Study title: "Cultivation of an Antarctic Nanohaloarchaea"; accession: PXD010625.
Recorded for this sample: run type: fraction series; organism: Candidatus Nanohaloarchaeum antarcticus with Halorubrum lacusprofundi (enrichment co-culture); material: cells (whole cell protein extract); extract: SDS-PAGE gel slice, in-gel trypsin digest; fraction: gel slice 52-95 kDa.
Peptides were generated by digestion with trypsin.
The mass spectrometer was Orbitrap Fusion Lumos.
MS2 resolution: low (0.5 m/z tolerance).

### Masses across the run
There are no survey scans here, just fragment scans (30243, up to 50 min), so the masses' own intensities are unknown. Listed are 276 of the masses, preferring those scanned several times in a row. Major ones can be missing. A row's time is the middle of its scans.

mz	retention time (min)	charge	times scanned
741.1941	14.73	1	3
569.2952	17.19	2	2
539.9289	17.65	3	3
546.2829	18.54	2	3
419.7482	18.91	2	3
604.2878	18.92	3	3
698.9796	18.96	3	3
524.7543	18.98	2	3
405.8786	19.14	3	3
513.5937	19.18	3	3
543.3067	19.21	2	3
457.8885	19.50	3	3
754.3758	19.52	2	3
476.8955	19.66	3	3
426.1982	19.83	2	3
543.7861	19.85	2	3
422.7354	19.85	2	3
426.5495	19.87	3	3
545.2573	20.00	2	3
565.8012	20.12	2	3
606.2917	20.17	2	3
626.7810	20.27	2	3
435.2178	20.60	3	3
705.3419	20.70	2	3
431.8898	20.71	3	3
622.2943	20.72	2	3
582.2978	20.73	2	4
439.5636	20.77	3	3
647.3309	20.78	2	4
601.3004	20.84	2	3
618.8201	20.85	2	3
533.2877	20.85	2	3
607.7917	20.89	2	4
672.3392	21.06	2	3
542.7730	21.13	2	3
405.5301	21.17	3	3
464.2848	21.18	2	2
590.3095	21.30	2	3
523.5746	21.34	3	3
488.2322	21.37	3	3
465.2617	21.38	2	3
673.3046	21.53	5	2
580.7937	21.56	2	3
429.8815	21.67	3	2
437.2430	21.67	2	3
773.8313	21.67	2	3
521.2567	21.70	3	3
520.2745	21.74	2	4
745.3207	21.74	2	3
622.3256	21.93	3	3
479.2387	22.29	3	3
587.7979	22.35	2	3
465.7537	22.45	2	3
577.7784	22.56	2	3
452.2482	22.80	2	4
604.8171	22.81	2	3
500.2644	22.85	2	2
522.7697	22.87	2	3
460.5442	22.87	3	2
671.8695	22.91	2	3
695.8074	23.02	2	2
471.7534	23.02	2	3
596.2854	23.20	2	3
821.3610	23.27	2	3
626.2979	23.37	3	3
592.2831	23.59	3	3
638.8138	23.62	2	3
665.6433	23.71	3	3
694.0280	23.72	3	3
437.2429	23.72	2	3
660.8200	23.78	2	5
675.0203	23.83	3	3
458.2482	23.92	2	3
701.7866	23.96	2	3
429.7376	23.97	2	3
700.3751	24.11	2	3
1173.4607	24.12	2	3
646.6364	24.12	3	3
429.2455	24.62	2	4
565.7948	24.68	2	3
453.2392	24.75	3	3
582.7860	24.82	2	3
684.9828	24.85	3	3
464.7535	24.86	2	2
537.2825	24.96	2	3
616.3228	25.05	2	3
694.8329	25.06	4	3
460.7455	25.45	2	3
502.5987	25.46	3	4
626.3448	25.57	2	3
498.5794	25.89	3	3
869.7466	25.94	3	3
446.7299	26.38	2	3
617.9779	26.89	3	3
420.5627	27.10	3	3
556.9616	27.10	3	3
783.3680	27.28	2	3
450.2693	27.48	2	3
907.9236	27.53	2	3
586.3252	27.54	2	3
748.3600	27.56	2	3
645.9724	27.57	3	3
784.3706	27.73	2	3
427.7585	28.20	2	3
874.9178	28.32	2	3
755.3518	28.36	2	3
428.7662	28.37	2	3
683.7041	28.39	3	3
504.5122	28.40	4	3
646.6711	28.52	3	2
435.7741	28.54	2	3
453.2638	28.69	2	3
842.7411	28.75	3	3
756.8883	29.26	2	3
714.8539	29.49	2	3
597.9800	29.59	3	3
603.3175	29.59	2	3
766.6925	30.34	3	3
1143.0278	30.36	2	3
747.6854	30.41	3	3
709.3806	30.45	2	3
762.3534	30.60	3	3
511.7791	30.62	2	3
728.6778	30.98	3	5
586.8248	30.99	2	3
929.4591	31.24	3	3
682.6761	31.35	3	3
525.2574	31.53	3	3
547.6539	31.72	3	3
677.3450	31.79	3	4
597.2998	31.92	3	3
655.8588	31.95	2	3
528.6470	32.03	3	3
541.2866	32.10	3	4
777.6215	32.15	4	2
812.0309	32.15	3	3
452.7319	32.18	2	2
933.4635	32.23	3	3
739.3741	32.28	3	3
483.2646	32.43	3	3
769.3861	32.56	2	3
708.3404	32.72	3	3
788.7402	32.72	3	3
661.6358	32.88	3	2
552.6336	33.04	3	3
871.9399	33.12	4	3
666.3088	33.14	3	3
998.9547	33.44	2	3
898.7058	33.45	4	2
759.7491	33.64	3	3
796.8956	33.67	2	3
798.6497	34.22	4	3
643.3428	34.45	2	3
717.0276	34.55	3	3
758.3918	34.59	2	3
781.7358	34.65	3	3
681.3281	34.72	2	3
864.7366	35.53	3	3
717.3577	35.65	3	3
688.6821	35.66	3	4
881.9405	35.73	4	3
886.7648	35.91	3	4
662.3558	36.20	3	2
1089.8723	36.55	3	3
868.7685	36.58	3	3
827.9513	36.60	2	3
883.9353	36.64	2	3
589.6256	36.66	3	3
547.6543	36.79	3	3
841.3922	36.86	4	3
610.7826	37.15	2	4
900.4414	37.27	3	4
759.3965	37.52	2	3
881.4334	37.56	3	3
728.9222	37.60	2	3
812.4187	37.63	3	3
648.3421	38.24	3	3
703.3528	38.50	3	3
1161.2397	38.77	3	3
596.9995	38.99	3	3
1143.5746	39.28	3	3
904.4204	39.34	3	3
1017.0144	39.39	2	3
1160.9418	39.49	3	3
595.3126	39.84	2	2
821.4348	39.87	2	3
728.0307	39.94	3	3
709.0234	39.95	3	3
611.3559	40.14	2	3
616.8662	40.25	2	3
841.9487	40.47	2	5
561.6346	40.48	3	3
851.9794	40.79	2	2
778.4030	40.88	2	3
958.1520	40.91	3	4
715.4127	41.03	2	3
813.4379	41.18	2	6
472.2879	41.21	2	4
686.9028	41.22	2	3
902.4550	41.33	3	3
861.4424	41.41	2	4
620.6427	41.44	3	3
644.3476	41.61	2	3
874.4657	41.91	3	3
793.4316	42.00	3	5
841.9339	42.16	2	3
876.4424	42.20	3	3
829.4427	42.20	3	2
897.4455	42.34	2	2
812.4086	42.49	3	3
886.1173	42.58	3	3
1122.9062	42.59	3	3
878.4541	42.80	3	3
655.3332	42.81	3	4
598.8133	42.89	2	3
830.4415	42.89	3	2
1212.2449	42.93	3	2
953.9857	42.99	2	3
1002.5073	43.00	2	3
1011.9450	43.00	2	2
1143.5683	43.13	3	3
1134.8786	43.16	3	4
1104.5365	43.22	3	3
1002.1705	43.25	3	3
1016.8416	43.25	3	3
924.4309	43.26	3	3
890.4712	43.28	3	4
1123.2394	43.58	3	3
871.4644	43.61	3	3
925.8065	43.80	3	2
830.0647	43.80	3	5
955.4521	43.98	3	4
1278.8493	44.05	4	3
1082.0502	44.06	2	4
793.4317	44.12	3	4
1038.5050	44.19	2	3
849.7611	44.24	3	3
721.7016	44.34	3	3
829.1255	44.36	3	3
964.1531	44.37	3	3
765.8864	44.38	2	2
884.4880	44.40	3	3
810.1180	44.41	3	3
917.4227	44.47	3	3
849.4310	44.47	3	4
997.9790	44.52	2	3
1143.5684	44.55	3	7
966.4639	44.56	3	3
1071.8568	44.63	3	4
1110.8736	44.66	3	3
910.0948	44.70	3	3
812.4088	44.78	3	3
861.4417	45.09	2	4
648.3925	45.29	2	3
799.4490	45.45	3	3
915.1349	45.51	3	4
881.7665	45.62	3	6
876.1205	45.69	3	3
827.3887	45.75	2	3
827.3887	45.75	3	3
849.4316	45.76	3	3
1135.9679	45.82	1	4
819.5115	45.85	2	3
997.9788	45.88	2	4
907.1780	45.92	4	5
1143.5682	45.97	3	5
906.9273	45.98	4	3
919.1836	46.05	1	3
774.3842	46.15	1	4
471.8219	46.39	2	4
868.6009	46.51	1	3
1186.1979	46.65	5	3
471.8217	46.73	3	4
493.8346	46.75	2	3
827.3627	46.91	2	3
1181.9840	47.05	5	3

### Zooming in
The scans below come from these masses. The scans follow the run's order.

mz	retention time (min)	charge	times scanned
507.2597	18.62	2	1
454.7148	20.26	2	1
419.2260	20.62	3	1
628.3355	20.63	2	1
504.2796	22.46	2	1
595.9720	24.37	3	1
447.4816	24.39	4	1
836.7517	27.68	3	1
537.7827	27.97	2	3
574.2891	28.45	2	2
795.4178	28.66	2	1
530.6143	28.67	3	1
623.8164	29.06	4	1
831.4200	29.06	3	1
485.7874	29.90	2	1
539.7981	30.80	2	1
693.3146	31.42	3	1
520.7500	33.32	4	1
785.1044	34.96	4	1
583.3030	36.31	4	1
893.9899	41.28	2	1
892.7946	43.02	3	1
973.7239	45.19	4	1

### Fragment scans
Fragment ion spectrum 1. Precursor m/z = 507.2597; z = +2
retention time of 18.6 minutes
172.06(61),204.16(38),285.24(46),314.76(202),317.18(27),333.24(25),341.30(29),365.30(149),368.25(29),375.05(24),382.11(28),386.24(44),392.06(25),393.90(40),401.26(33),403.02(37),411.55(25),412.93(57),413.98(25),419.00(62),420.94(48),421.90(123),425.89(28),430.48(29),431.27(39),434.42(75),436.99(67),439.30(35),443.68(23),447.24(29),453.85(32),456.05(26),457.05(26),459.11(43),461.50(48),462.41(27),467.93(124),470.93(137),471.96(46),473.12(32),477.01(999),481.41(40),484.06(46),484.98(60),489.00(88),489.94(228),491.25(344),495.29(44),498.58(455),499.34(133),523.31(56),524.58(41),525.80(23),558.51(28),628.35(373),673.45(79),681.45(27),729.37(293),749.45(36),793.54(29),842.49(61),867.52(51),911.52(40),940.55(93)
Leading candidate: GNLTHGTTGR [99%]
Peak labels: 172.06 b2, 285.24 b3, 314.76 y6²⁺, 333.24 y3, 365.30 y7²⁺, 368.25 b4-H2O, 386.24 b4, 421.90 y8²⁺, 491.25 y5, 495.29 a5, 498.58 prec-H2O²⁺, 523.31 b5, 628.35 y6, 681.45 b7, 729.37 y7, 842.49 y8

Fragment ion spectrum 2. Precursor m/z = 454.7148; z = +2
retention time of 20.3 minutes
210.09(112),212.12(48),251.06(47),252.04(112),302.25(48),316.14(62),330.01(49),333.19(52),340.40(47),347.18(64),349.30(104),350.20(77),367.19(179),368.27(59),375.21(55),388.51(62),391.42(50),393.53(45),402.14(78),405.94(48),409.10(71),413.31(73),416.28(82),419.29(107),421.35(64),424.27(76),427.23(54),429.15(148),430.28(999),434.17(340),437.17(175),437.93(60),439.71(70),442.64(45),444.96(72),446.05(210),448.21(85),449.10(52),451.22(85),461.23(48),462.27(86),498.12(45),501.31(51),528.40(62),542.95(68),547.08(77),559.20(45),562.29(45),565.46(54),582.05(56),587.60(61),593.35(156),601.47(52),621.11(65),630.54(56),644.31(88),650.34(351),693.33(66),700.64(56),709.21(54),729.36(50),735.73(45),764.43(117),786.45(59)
Leading candidate: SGNGYPSAR [90%]
Peak labels: 333.19 y3, 430.28 y4, 446.05 prec-H2O²⁺, 451.22 a5, 461.23 b5-H2O, 462.27 b5-NH3, 559.20 b6-NH3, 593.35 y5, 650.34 y6, 764.43 y7

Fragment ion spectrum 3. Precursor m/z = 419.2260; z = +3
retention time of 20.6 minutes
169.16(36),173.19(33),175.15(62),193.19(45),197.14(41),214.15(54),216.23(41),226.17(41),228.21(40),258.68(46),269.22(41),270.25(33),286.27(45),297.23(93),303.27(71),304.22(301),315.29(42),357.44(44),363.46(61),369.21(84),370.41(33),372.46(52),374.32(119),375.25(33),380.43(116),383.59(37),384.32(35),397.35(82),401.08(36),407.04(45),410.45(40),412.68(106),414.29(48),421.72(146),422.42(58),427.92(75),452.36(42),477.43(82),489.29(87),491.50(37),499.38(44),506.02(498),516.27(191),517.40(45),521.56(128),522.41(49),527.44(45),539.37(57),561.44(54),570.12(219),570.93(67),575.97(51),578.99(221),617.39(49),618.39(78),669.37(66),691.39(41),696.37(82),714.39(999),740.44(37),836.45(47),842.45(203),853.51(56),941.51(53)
Leading candidate: VNTVKPTPDER [99%]
Peak labels: 175.15 y1, 197.14 b2-NH3, 214.15 b2, 297.23 b3-H2O, 304.22 y2, 315.29 b3, 414.29 b4, 421.72 y7²⁺, 516.27 y4, 517.40 y4 iso1, 521.56 y9²⁺, 578.99 y10²⁺, 617.39 y5, 696.37 y6-H2O, 714.39 y6, 740.44 b7, 842.45 y7, 941.51 y8

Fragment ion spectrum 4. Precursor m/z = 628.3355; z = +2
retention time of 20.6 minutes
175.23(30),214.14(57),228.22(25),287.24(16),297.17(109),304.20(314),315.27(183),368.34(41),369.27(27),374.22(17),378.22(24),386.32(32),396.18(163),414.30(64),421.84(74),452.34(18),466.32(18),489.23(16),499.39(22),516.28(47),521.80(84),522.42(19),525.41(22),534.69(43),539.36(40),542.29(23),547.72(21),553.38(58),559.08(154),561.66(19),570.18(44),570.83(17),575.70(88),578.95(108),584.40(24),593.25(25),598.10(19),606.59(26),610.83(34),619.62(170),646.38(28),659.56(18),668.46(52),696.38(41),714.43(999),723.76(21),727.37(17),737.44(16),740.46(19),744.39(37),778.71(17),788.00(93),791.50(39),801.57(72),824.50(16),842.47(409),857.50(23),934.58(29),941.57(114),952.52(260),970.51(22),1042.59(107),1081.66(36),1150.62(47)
Same neutral mass as scan 3, at another charge and at about the same time. The peaks in common include scan 3's y2, y4, y6, y7, y7²⁺, y8, y9²⁺ and y10²⁺.
Leading candidate: VNTVKPTPDER [99%]
Peak labels: 175.23 y1, 214.14 b2, 297.17 b3-H2O, 304.20 y2, 315.27 b3, 386.32 a4, 396.18 b4-H2O, 414.30 b4, 421.84 y7²⁺, 516.28 y4, 521.80 y9²⁺, 525.41 b5-NH3, 542.29 b5, 578.95 y10²⁺, 619.62 prec-H2O²⁺, 696.38 y6-H2O, 714.43 y6, 740.46 b7, 824.50 y7-H2O, 842.47 y7, 934.58 b9-H2O, 941.57 y8, 952.52 b9, 1042.59 y9, 1081.66 b10

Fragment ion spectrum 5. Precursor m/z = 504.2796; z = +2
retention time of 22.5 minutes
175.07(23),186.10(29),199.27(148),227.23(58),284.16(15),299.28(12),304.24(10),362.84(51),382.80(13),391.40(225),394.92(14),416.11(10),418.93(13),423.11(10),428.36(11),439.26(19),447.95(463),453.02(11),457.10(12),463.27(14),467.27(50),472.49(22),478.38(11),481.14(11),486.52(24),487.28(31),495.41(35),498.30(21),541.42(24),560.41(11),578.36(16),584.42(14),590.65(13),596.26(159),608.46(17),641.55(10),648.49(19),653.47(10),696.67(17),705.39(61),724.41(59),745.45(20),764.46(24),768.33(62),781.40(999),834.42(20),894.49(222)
Leading candidate: ILGKEYER [99%]
Peak labels: 175.07 y1, 199.27 a2, 227.23 b2, 362.84 y5²⁺, 391.40 y6²⁺, 447.95 y7²⁺, 467.27 y3, 495.41 prec-H2O²⁺, 541.42 b5, 596.26 y4, 724.41 y5, 764.46 y6-NH3, 781.40 y6, 894.49 y7

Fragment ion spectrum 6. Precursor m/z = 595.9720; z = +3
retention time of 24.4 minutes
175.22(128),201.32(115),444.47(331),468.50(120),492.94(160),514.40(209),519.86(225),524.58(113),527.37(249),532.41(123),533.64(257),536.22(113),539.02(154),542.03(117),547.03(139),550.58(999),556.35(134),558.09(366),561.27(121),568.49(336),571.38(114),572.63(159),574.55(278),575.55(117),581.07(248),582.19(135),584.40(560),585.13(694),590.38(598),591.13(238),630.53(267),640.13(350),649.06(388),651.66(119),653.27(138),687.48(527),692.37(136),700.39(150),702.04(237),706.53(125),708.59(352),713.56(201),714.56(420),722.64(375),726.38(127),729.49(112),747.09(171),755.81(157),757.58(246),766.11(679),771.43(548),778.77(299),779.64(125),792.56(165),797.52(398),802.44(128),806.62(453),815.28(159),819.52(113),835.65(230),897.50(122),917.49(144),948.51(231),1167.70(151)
Leading candidate: VRDLSAARDDC[Carbamidomethyl]PAIAR [99%]
Peak labels: 175.22 y1, 492.94 b9²⁺, 527.37 y5, 550.58 b10²⁺, 571.38 b5, 590.38 prec-H2O³⁺, 630.53 b11²⁺, 687.48 y6, 708.59 y13²⁺, 713.56 b7, 714.56 b13²⁺, 766.11 y14²⁺, 797.52 b15-H2O²⁺, 802.44 y7, 806.62 b15²⁺, 917.49 y8

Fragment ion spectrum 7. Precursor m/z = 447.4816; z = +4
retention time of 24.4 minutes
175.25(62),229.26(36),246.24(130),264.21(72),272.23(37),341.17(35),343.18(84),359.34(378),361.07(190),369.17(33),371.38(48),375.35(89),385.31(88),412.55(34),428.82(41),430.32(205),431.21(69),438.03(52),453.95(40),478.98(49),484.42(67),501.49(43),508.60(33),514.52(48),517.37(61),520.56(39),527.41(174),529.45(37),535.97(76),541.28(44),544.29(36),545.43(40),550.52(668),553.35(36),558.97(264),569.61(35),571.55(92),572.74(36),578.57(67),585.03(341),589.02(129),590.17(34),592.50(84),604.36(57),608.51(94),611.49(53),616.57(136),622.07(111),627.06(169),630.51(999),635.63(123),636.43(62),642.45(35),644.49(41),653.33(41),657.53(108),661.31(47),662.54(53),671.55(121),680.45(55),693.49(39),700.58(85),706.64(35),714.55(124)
Leading candidate: DRLPESDRTISAAEAR [55%]; or VRDLSAARDDC[Carbamidomethyl]PAIAR picked at isotope +1 [35%]
Peak labels, taking the likeliest candidate: 175.25 y1, 246.24 y2, 272.23 b2, 359.34 y7²⁺, 375.35 y3, 385.31 b3, 517.37 y5, 589.02 y11²⁺, 592.50 b10²⁺, 604.36 y6, 611.49 b5, 627.06 b11-H2O²⁺, 671.55 b12²⁺

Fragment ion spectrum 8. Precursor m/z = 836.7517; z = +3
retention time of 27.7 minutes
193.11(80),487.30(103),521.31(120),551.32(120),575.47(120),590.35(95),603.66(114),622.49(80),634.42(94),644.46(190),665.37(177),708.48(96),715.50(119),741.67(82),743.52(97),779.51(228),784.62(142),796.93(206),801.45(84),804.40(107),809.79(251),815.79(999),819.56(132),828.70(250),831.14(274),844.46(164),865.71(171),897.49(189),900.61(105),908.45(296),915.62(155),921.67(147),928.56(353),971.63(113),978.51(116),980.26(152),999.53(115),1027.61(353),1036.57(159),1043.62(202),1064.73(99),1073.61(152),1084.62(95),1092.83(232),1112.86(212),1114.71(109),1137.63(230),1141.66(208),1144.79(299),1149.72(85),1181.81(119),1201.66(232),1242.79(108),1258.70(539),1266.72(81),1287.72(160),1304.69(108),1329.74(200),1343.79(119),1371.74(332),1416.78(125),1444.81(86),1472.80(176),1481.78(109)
Leading candidate: GYGGVRPQIVNTETKELDM[Oxidation]GEAK [99%]
Peak labels: 193.11 a2, 551.32 y5, 590.35 b6, 741.67 y13²⁺, 779.51 y7, 831.14 prec-H2O³⁺, 865.71 b16²⁺, 908.45 y8, 928.56 b9, 1027.61 b10, 1036.57 y9, 1137.63 y10, 1141.66 b11, 1144.79 y21²⁺, 1181.81 b22²⁺, 1242.79 b12, 1266.72 y11, 1371.74 b13, 1472.80 b14, 1481.78 y13

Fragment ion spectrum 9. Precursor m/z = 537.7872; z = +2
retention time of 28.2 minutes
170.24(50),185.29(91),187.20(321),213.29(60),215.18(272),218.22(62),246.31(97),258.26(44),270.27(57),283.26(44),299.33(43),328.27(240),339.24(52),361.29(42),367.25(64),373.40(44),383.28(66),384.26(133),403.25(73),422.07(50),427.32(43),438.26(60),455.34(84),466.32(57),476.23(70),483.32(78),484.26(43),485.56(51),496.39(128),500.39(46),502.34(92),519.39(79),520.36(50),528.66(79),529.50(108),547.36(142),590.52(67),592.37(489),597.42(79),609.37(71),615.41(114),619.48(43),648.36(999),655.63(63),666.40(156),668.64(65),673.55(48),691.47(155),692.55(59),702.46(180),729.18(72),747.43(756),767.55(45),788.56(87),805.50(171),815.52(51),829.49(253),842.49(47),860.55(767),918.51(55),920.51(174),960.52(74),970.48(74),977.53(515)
Leading candidate: DVLVTADDVK [98%]
Peak labels: 187.20 a2, 215.18 b2, 246.31 y2, 328.27 b3, 361.29 y3, 427.32 b4, 476.23 y4, 500.39 a5, 547.36 y5, 648.36 y6, 747.43 y7, 829.49 b8, 842.49 y8-H2O, 860.55 y8

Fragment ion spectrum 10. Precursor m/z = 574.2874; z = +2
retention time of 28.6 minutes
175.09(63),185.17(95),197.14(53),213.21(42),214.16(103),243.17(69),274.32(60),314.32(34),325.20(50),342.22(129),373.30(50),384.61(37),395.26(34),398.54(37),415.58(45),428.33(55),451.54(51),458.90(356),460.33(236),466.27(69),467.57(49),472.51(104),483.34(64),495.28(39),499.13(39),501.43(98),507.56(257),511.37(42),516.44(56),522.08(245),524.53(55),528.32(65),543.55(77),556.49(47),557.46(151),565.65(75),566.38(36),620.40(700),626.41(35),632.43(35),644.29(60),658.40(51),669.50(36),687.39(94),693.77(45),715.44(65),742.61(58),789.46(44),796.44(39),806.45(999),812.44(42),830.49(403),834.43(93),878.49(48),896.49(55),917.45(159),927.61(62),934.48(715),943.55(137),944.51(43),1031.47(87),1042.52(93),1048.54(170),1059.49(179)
Leading candidate: VNQWC[Carbamidomethyl]SVVR [99%]
Peak labels: 175.09 y1, 197.14 b2-NH3, 214.16 b2, 274.32 y2, 314.32 a3, 325.20 b3-NH3, 342.22 b3, 373.30 y3, 458.90 y7-H2O²⁺, 460.33 y4, 528.32 b4, 620.40 y5, 789.46 y6-NH3, 806.45 y6, 917.45 y7-NH3, 934.48 y7, 1031.47 y8-NH3, 1048.54 y8

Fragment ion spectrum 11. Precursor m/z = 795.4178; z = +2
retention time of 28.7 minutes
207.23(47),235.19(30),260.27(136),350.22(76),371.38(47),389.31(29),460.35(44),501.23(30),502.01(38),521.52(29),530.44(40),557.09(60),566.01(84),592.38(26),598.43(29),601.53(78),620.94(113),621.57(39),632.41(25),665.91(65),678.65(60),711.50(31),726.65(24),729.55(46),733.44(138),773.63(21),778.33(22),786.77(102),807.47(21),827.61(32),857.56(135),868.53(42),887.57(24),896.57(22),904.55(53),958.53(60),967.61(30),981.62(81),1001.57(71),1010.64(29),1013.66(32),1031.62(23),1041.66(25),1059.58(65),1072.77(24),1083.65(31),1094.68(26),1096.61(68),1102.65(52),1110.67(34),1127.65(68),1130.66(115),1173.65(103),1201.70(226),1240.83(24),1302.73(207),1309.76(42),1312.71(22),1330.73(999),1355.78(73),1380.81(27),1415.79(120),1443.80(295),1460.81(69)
Leading candidate: SFDINRPGATAAELK [99%]
Peak labels: 207.23 a2, 235.19 b2, 260.27 y2, 350.22 b3, 371.38 y3-H2O, 389.31 y3, 460.35 y4, 566.01 b11²⁺, 620.94 y12²⁺, 632.41 y6, 733.44 b6, 786.77 prec-H2O²⁺, 857.56 y9, 887.57 b8, 958.53 b9, 1013.66 y10, 1031.62 a10, 1041.66 b10-H2O, 1059.58 b10, 1102.65 a11, 1110.67 y11-NH3, 1127.65 y11, 1130.66 b11, 1173.65 a12, 1201.70 b12, 1240.83 y12, 1302.73 a13, 1312.71 b13-H2O, 1330.73 b13, 1355.78 y13, 1415.79 a14, 1443.80 b14

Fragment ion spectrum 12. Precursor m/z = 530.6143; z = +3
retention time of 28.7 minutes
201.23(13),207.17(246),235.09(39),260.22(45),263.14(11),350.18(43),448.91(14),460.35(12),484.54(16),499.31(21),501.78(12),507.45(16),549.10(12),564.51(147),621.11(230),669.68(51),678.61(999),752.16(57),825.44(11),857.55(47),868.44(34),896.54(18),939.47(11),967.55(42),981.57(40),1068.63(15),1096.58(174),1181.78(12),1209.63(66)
The same neutral mass as scan 11, in a different charge state and at about the same time. Recurring here: scan 11's b2, b3, y2, y4, y9 and y12²⁺.
Leading candidate: SFDINRPGATAAELK [99%]
Peak labels: 207.17 a2, 235.09 b2, 260.22 y2, 350.18 b3, 460.35 y4, 564.51 y11²⁺, 621.11 y12²⁺, 678.61 y13²⁺, 752.16 y14²⁺, 857.55 y9

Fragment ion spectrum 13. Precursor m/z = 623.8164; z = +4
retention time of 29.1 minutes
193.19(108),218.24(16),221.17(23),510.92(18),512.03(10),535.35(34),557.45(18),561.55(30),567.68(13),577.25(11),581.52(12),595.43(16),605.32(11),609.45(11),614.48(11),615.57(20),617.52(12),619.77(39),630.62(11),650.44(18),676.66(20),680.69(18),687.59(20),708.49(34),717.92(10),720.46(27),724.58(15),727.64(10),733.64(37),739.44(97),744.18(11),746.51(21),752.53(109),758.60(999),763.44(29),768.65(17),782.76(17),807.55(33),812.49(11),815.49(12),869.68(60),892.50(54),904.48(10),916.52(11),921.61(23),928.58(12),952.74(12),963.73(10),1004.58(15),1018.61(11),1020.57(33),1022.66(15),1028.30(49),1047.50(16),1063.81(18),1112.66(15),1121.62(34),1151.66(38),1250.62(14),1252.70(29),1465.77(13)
Compared with scan 8, the neutral mass is about 16.00 Da lighter. Moved by the same mass: that scan's y5 to 535.35, y7 to 763.44, y8 to 892.50, y9 to 1020.57, y10 to 1121.62.
Leading candidate: GYGGVRPQIVNTETKELDMGEAK [99%]
Peak labels: 193.19 a2, 221.17 b2, 535.35 y5, 561.55 y10²⁺, 720.46 y19³⁺, 733.64 y13²⁺, 739.44 y20³⁺, 746.51 y7-NH3, 752.53 y21-NH3³⁺ or y21-H2O³⁺, 763.44 y7, 892.50 y8, 1020.57 y9, 1121.62 y10, 1250.62 y11, 1465.77 y13

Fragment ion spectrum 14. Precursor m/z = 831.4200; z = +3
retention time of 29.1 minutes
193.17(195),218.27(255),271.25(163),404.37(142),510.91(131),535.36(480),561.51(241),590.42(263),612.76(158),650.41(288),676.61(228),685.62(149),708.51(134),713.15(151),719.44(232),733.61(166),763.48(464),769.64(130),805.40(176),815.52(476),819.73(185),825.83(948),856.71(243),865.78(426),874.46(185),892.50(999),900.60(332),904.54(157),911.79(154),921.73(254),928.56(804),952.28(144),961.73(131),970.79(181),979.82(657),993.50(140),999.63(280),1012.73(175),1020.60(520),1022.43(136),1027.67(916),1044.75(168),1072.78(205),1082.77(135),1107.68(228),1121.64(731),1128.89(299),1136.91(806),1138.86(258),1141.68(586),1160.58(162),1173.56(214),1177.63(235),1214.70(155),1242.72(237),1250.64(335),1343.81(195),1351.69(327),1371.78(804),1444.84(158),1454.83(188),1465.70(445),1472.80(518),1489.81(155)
The same neutral mass as scan 13, at another charge and at about the same time. Shared peaks include that scan's y7, y8, y9, y10, y10²⁺, y11, y13 and y13²⁺.
Leading candidate: GYGGVRPQIVNTETKELDMGEAK [99%]
Peak labels: 193.17 a2, 218.27 y2, 404.37 y4, 510.91 y9²⁺, 535.36 y5, 561.51 y10²⁺, 590.42 b6, 650.41 y6, 676.61 y12²⁺, 733.61 y13²⁺, 763.48 y7, 815.52 b8, 825.83 prec-H2O³⁺, 856.71 b16-H2O²⁺, 865.78 b16²⁺, 874.46 y8-H2O, 892.50 y8, 900.60 a9, 928.56 b9, 952.28 y17²⁺, 970.79 b18-H2O²⁺, 979.82 b18²⁺, 999.63 a10, 1020.60 y9, 1027.67 b10, 1121.64 y10, 1136.91 y21²⁺, 1141.68 b11, 1173.56 b22²⁺, 1242.72 b12, 1250.64 y11, 1351.69 y12, 1371.78 b13, 1454.83 b14-H2O, 1465.70 y13, 1472.80 b14

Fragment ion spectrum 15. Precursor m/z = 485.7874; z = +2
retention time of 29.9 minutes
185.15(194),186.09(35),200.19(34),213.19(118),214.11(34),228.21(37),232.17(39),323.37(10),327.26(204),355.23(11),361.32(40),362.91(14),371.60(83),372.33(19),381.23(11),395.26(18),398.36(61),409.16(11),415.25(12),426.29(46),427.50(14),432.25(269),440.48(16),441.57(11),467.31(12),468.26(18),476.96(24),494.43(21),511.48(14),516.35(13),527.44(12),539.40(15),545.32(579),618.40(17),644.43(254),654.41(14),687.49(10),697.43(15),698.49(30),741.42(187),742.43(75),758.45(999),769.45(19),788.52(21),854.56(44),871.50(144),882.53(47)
Leading candidate: VLNVLAEGR [99%]
Peak labels: 185.15 a2, 213.19 b2, 232.17 y2, 327.26 b3, 361.32 y3, 398.36 a4, 426.29 b4, 432.25 y4, 476.96 prec-H2O²⁺, 539.40 b5, 545.32 y5, 644.43 y6, 741.42 y7-NH3, 742.43 y7-NH3 iso1, 758.45 y7, 854.56 y8-NH3, 871.50 y8

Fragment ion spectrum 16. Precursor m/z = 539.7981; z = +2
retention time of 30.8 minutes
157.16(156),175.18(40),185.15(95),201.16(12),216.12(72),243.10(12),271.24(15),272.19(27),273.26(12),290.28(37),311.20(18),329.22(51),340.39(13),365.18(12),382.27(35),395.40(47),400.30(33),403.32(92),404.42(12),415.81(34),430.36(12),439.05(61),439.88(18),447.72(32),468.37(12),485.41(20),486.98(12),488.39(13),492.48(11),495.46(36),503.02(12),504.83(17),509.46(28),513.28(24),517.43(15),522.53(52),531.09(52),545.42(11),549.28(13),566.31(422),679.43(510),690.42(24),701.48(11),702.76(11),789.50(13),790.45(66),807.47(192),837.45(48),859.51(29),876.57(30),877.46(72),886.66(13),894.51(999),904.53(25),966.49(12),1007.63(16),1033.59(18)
Leading candidate: ALSQLYLDR [99%]
Peak labels: 157.16 a2 or y1-H2O, 175.18 y1, 185.15 b2, 290.28 y2, 382.27 b4-H2O, 400.30 b4, 403.32 y3, 404.42 y3 iso1, 447.72 y7²⁺, 513.28 b5, 566.31 y4, 679.43 y5, 790.45 y6-NH3, 807.47 y6, 877.46 y7-NH3, 894.51 y7, 904.53 b8

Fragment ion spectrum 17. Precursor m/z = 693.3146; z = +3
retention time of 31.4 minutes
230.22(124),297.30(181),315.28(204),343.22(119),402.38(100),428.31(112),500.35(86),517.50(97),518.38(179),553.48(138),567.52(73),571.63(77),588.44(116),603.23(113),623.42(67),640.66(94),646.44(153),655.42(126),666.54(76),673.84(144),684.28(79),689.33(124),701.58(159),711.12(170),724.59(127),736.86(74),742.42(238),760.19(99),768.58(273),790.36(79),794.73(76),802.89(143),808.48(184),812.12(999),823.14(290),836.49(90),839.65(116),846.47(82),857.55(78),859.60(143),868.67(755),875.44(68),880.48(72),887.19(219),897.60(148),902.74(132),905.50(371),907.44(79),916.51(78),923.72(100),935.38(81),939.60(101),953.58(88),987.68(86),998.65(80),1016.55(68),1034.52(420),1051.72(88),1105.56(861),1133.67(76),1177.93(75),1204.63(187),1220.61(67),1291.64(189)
Leading candidate: GDGLLSDESVAEYSHDVER [99%]
Peak labels: 230.22 b3, 343.22 b4, 402.38 y10³⁺, 428.31 a5, 500.35 y4-H2O, 518.38 y4, 553.48 y9²⁺, 603.23 y10²⁺, 646.44 y11²⁺, 655.42 y5, 711.12 y12²⁺, 742.42 y6, 768.58 y13²⁺, 802.89 y14-H2O²⁺, 812.12 y14²⁺, 859.60 y15-H2O²⁺, 868.67 y15²⁺, 905.50 y7, 953.58 y17²⁺, 1016.55 y8-H2O, 1034.52 y8, 1105.56 y9, 1204.63 y10, 1291.64 y11

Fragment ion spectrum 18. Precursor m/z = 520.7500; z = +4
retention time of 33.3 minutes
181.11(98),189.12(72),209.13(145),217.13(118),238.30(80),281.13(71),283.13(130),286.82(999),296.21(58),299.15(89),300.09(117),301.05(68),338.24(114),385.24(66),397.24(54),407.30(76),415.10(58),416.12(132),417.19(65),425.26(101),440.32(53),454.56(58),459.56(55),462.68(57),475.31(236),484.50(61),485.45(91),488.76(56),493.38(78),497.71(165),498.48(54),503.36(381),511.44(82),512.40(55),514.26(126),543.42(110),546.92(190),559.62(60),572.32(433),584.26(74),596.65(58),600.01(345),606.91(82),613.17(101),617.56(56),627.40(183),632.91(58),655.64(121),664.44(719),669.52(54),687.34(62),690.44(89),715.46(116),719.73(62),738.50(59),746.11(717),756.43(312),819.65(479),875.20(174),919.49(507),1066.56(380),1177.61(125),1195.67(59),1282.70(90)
Leading candidate: EPSEFYELERLDPHYR [98%]
Peak labels: 209.13 b2-H2O, 238.30 y3²⁺, 286.82 y4²⁺, 296.21 b3-H2O, 338.24 y2, 425.26 b4-H2O, 475.31 y3, 543.42 y8²⁺, 546.92 y12³⁺, 572.32 y4, 600.01 y9²⁺, 655.64 y10-H2O²⁺, 664.44 y10²⁺, 687.34 y5, 746.11 y11²⁺, 819.65 y12²⁺, 875.20 y13-H2O²⁺

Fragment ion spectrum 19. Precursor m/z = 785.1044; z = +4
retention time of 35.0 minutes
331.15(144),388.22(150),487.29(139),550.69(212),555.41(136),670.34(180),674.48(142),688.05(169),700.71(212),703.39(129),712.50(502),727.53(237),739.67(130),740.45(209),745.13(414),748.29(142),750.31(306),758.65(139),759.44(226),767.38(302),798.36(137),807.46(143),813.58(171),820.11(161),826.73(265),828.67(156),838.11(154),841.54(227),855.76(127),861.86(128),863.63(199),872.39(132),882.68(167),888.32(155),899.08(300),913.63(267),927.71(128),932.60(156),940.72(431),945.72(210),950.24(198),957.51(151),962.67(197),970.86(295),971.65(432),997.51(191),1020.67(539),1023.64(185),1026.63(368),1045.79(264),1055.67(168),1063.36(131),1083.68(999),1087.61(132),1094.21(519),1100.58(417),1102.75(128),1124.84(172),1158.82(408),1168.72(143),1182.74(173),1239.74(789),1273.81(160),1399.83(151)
Leading candidate: ELAEFAC[Carbamidomethyl]EFVDDGRGPAGDPDEGFTVAHK picked at isotope +1 [99%]
Peak labels: 555.41 y5, 759.44 y7, 888.32 y8, 899.08 y25³⁺, 913.63 y18²⁺, 950.24 b8, 970.86 y19²⁺, 1020.67 y20²⁺, 1094.21 y21²⁺, 1100.58 y10, 1124.84 b21²⁺, 1158.82 y22²⁺

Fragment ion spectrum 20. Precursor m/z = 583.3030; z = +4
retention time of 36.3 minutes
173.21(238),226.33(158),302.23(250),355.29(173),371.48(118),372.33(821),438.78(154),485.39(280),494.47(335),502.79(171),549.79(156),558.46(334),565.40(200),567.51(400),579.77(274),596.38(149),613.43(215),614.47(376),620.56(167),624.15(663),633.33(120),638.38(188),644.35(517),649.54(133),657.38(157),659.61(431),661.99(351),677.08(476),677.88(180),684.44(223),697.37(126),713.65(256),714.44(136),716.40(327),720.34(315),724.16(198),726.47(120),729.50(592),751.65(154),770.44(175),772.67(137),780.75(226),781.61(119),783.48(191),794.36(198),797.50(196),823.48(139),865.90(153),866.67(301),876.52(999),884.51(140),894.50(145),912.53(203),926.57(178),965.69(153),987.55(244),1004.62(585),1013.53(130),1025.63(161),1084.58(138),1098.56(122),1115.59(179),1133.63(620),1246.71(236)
Leading candidate: GDEVAKGINEALEQFDEIPKK [99%]
Peak labels: 173.21 b2, 302.23 b3, 355.29 y3-NH3, 372.33 y3, 438.78 y7²⁺, 485.39 y4, 567.51 y9²⁺, 614.47 y5, 620.56 y16³⁺, 624.15 y10²⁺, 644.35 y17³⁺, 657.38 b7, 659.61 y11²⁺, 677.08 y18³⁺, 720.34 y19³⁺, 724.16 y12²⁺, 729.50 y6, 770.44 b8, 865.90 y15²⁺, 876.52 y7, 884.51 b9, 965.69 y17²⁺, 987.55 y8-NH3, 1004.62 y8, 1013.53 b10, 1084.58 b11, 1115.59 y9-H2O, 1133.63 y9, 1246.71 y10

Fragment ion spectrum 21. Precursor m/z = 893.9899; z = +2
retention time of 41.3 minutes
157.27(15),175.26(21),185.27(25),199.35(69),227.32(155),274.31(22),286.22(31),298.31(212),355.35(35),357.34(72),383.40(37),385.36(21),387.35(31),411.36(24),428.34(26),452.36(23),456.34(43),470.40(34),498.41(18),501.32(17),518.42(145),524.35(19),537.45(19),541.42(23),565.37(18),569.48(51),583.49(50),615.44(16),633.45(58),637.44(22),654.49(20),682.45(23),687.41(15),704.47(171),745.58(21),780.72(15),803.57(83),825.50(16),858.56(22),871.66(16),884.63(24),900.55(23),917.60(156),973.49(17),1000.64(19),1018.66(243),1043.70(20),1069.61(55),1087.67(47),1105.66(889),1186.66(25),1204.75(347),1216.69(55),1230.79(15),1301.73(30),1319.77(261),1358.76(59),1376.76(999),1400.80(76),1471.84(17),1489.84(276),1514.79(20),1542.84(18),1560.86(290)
Leading candidate: ILALGDVSTNVADMLVR [99%]
Peak labels: 175.26 y1, 199.35 a2, 227.32 b2, 274.31 y2, 298.31 b3, 383.40 a4, 387.35 y3, 411.36 b4, 518.42 y4, 583.49 b6, 615.44 y5-H2O, 633.45 y5, 682.45 b7, 704.47 y6, 745.58 y14²⁺, 803.57 y7, 900.55 y8-NH3, 917.60 y8, 1000.64 y9-H2O, 1018.66 y9, 1087.67 y10-H2O, 1105.66 y10, 1186.66 y11-H2O, 1204.75 y11, 1301.73 y12-H2O, 1319.77 y12, 1358.76 y13-H2O, 1376.76 y13, 1400.80 b14, 1471.84 y14-H2O, 1489.84 y14, 1560.86 y15

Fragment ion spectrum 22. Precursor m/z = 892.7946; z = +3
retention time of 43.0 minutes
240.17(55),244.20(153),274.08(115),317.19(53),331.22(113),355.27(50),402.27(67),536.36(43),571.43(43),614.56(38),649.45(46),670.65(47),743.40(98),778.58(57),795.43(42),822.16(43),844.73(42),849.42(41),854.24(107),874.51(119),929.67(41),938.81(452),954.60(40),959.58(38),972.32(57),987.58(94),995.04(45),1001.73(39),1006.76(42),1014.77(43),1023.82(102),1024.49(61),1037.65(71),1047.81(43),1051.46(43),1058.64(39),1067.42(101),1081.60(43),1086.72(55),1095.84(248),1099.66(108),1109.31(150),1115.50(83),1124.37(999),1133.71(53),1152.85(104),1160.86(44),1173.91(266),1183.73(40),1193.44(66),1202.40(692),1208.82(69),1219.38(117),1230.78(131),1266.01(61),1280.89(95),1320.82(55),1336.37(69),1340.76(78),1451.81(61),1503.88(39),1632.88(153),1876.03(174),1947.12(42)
Leading candidate: LC[Carbamidomethyl]GVGGSGIPVEVLRQFEELYEPK [99%]
Peak labels: 244.20 y2, 274.08 b2, 331.22 b3, 355.27 y3-H2O, 402.27 a4, 536.36 y4, 649.45 y5, 778.58 y6, 929.67 y15-H2O²⁺, 938.81 y15²⁺, 995.04 y16²⁺, 1023.82 y17²⁺, 1037.65 y8-NH3, 1067.42 y18²⁺, 1086.72 y19-H2O²⁺, 1095.84 y19²⁺, 1115.50 y20-H2O²⁺ or y20-NH3²⁺, 1124.37 y20²⁺, 1152.85 b21²⁺, 1173.91 y21²⁺, 1202.40 y22²⁺, 1266.01 b23²⁺, 1451.81 y11, 1876.03 y15

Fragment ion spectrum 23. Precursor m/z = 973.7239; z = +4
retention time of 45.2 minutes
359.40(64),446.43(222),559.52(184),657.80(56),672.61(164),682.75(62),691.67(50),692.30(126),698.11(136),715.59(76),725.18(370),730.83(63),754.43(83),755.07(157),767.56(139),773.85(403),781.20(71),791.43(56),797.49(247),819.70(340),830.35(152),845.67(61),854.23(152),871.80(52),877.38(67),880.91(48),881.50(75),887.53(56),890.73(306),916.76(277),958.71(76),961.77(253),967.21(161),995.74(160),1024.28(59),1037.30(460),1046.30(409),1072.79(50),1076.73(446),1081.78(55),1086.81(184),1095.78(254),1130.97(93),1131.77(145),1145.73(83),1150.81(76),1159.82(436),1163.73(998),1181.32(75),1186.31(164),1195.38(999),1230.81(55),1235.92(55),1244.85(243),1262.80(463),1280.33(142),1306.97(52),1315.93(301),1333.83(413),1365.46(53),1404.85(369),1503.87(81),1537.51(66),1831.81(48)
Leading candidate: VGDEGDKGEKDDEADEAATGTVAGAVAAVSDAAFLLSLAR [99%]
Peak labels: 359.40 y3, 446.43 y4, 559.52 y5, 672.61 y6, 698.11 b21³⁺, 730.83 b22³⁺, 754.43 b23³⁺, 781.20 b15²⁺, 797.49 b25³⁺, 819.70 y7, 830.35 b26³⁺, 845.67 b16²⁺, 880.91 b17²⁺, 887.53 b9, 890.73 y8, 916.76 b18²⁺, 961.77 y9, 967.21 b19²⁺, 995.74 b20²⁺, 1037.30 b21-H2O²⁺, 1046.30 b21²⁺, 1076.73 y10, 1086.81 b22-H2O²⁺, 1095.78 b22²⁺, 1130.97 b23²⁺, 1145.73 y11-H2O or y35³⁺, 1150.81 b24-H2O²⁺, 1159.82 b24²⁺, 1163.73 y11, 1186.31 b25-H2O²⁺, 1195.38 b25²⁺, 1235.92 b26-H2O²⁺, 1244.85 b26²⁺ or y12-H2O, 1262.80 y12, 1280.33 b27²⁺, 1306.97 b28-H2O²⁺, 1315.93 b28²⁺, 1333.83 y13, 1365.46 b29²⁺, 1404.85 y14, 1537.51 b33²⁺, 1831.81 b18

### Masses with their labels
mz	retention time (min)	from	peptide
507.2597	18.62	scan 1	GNLTHGTTGR
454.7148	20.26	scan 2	SGNGYPSAR
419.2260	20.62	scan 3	VNTVKPTPDER
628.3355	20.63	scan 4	VNTVKPTPDER
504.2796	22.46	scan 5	ILGKEYER
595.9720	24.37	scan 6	VRDLSAARDDC[Carbamidomethyl]PAIAR
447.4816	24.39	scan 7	DRLPESDRTISAAEAR (uncertain)
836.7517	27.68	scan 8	GYGGVRPQIVNTETKELDM[Oxidation]GEAK
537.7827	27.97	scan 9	DVLVTADDVK
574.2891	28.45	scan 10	VNQWC[Carbamidomethyl]SVVR
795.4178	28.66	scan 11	SFDINRPGATAAELK
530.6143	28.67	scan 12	SFDINRPGATAAELK
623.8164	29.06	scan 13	GYGGVRPQIVNTETKELDMGEAK
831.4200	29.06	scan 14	GYGGVRPQIVNTETKELDMGEAK
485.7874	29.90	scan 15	VLNVLAEGR
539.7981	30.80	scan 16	ALSQLYLDR
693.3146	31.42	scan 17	GDGLLSDESVAEYSHDVER
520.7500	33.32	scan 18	EPSEFYELERLDPHYR
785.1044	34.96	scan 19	ELAEFAC[Carbamidomethyl]EFVDDGRGPAGDPDEGFTVAHK picked at isotope +1
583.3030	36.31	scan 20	GDEVAKGINEALEQFDEIPKK
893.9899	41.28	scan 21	ILALGDVSTNVADMLVR
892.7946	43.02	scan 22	LC[Carbamidomethyl]GVGGSGIPVEVLRQFEELYEPK
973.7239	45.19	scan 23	VGDEGDKGEKDDEADEAATGTVAGAVAAVSDAAFLLSLAR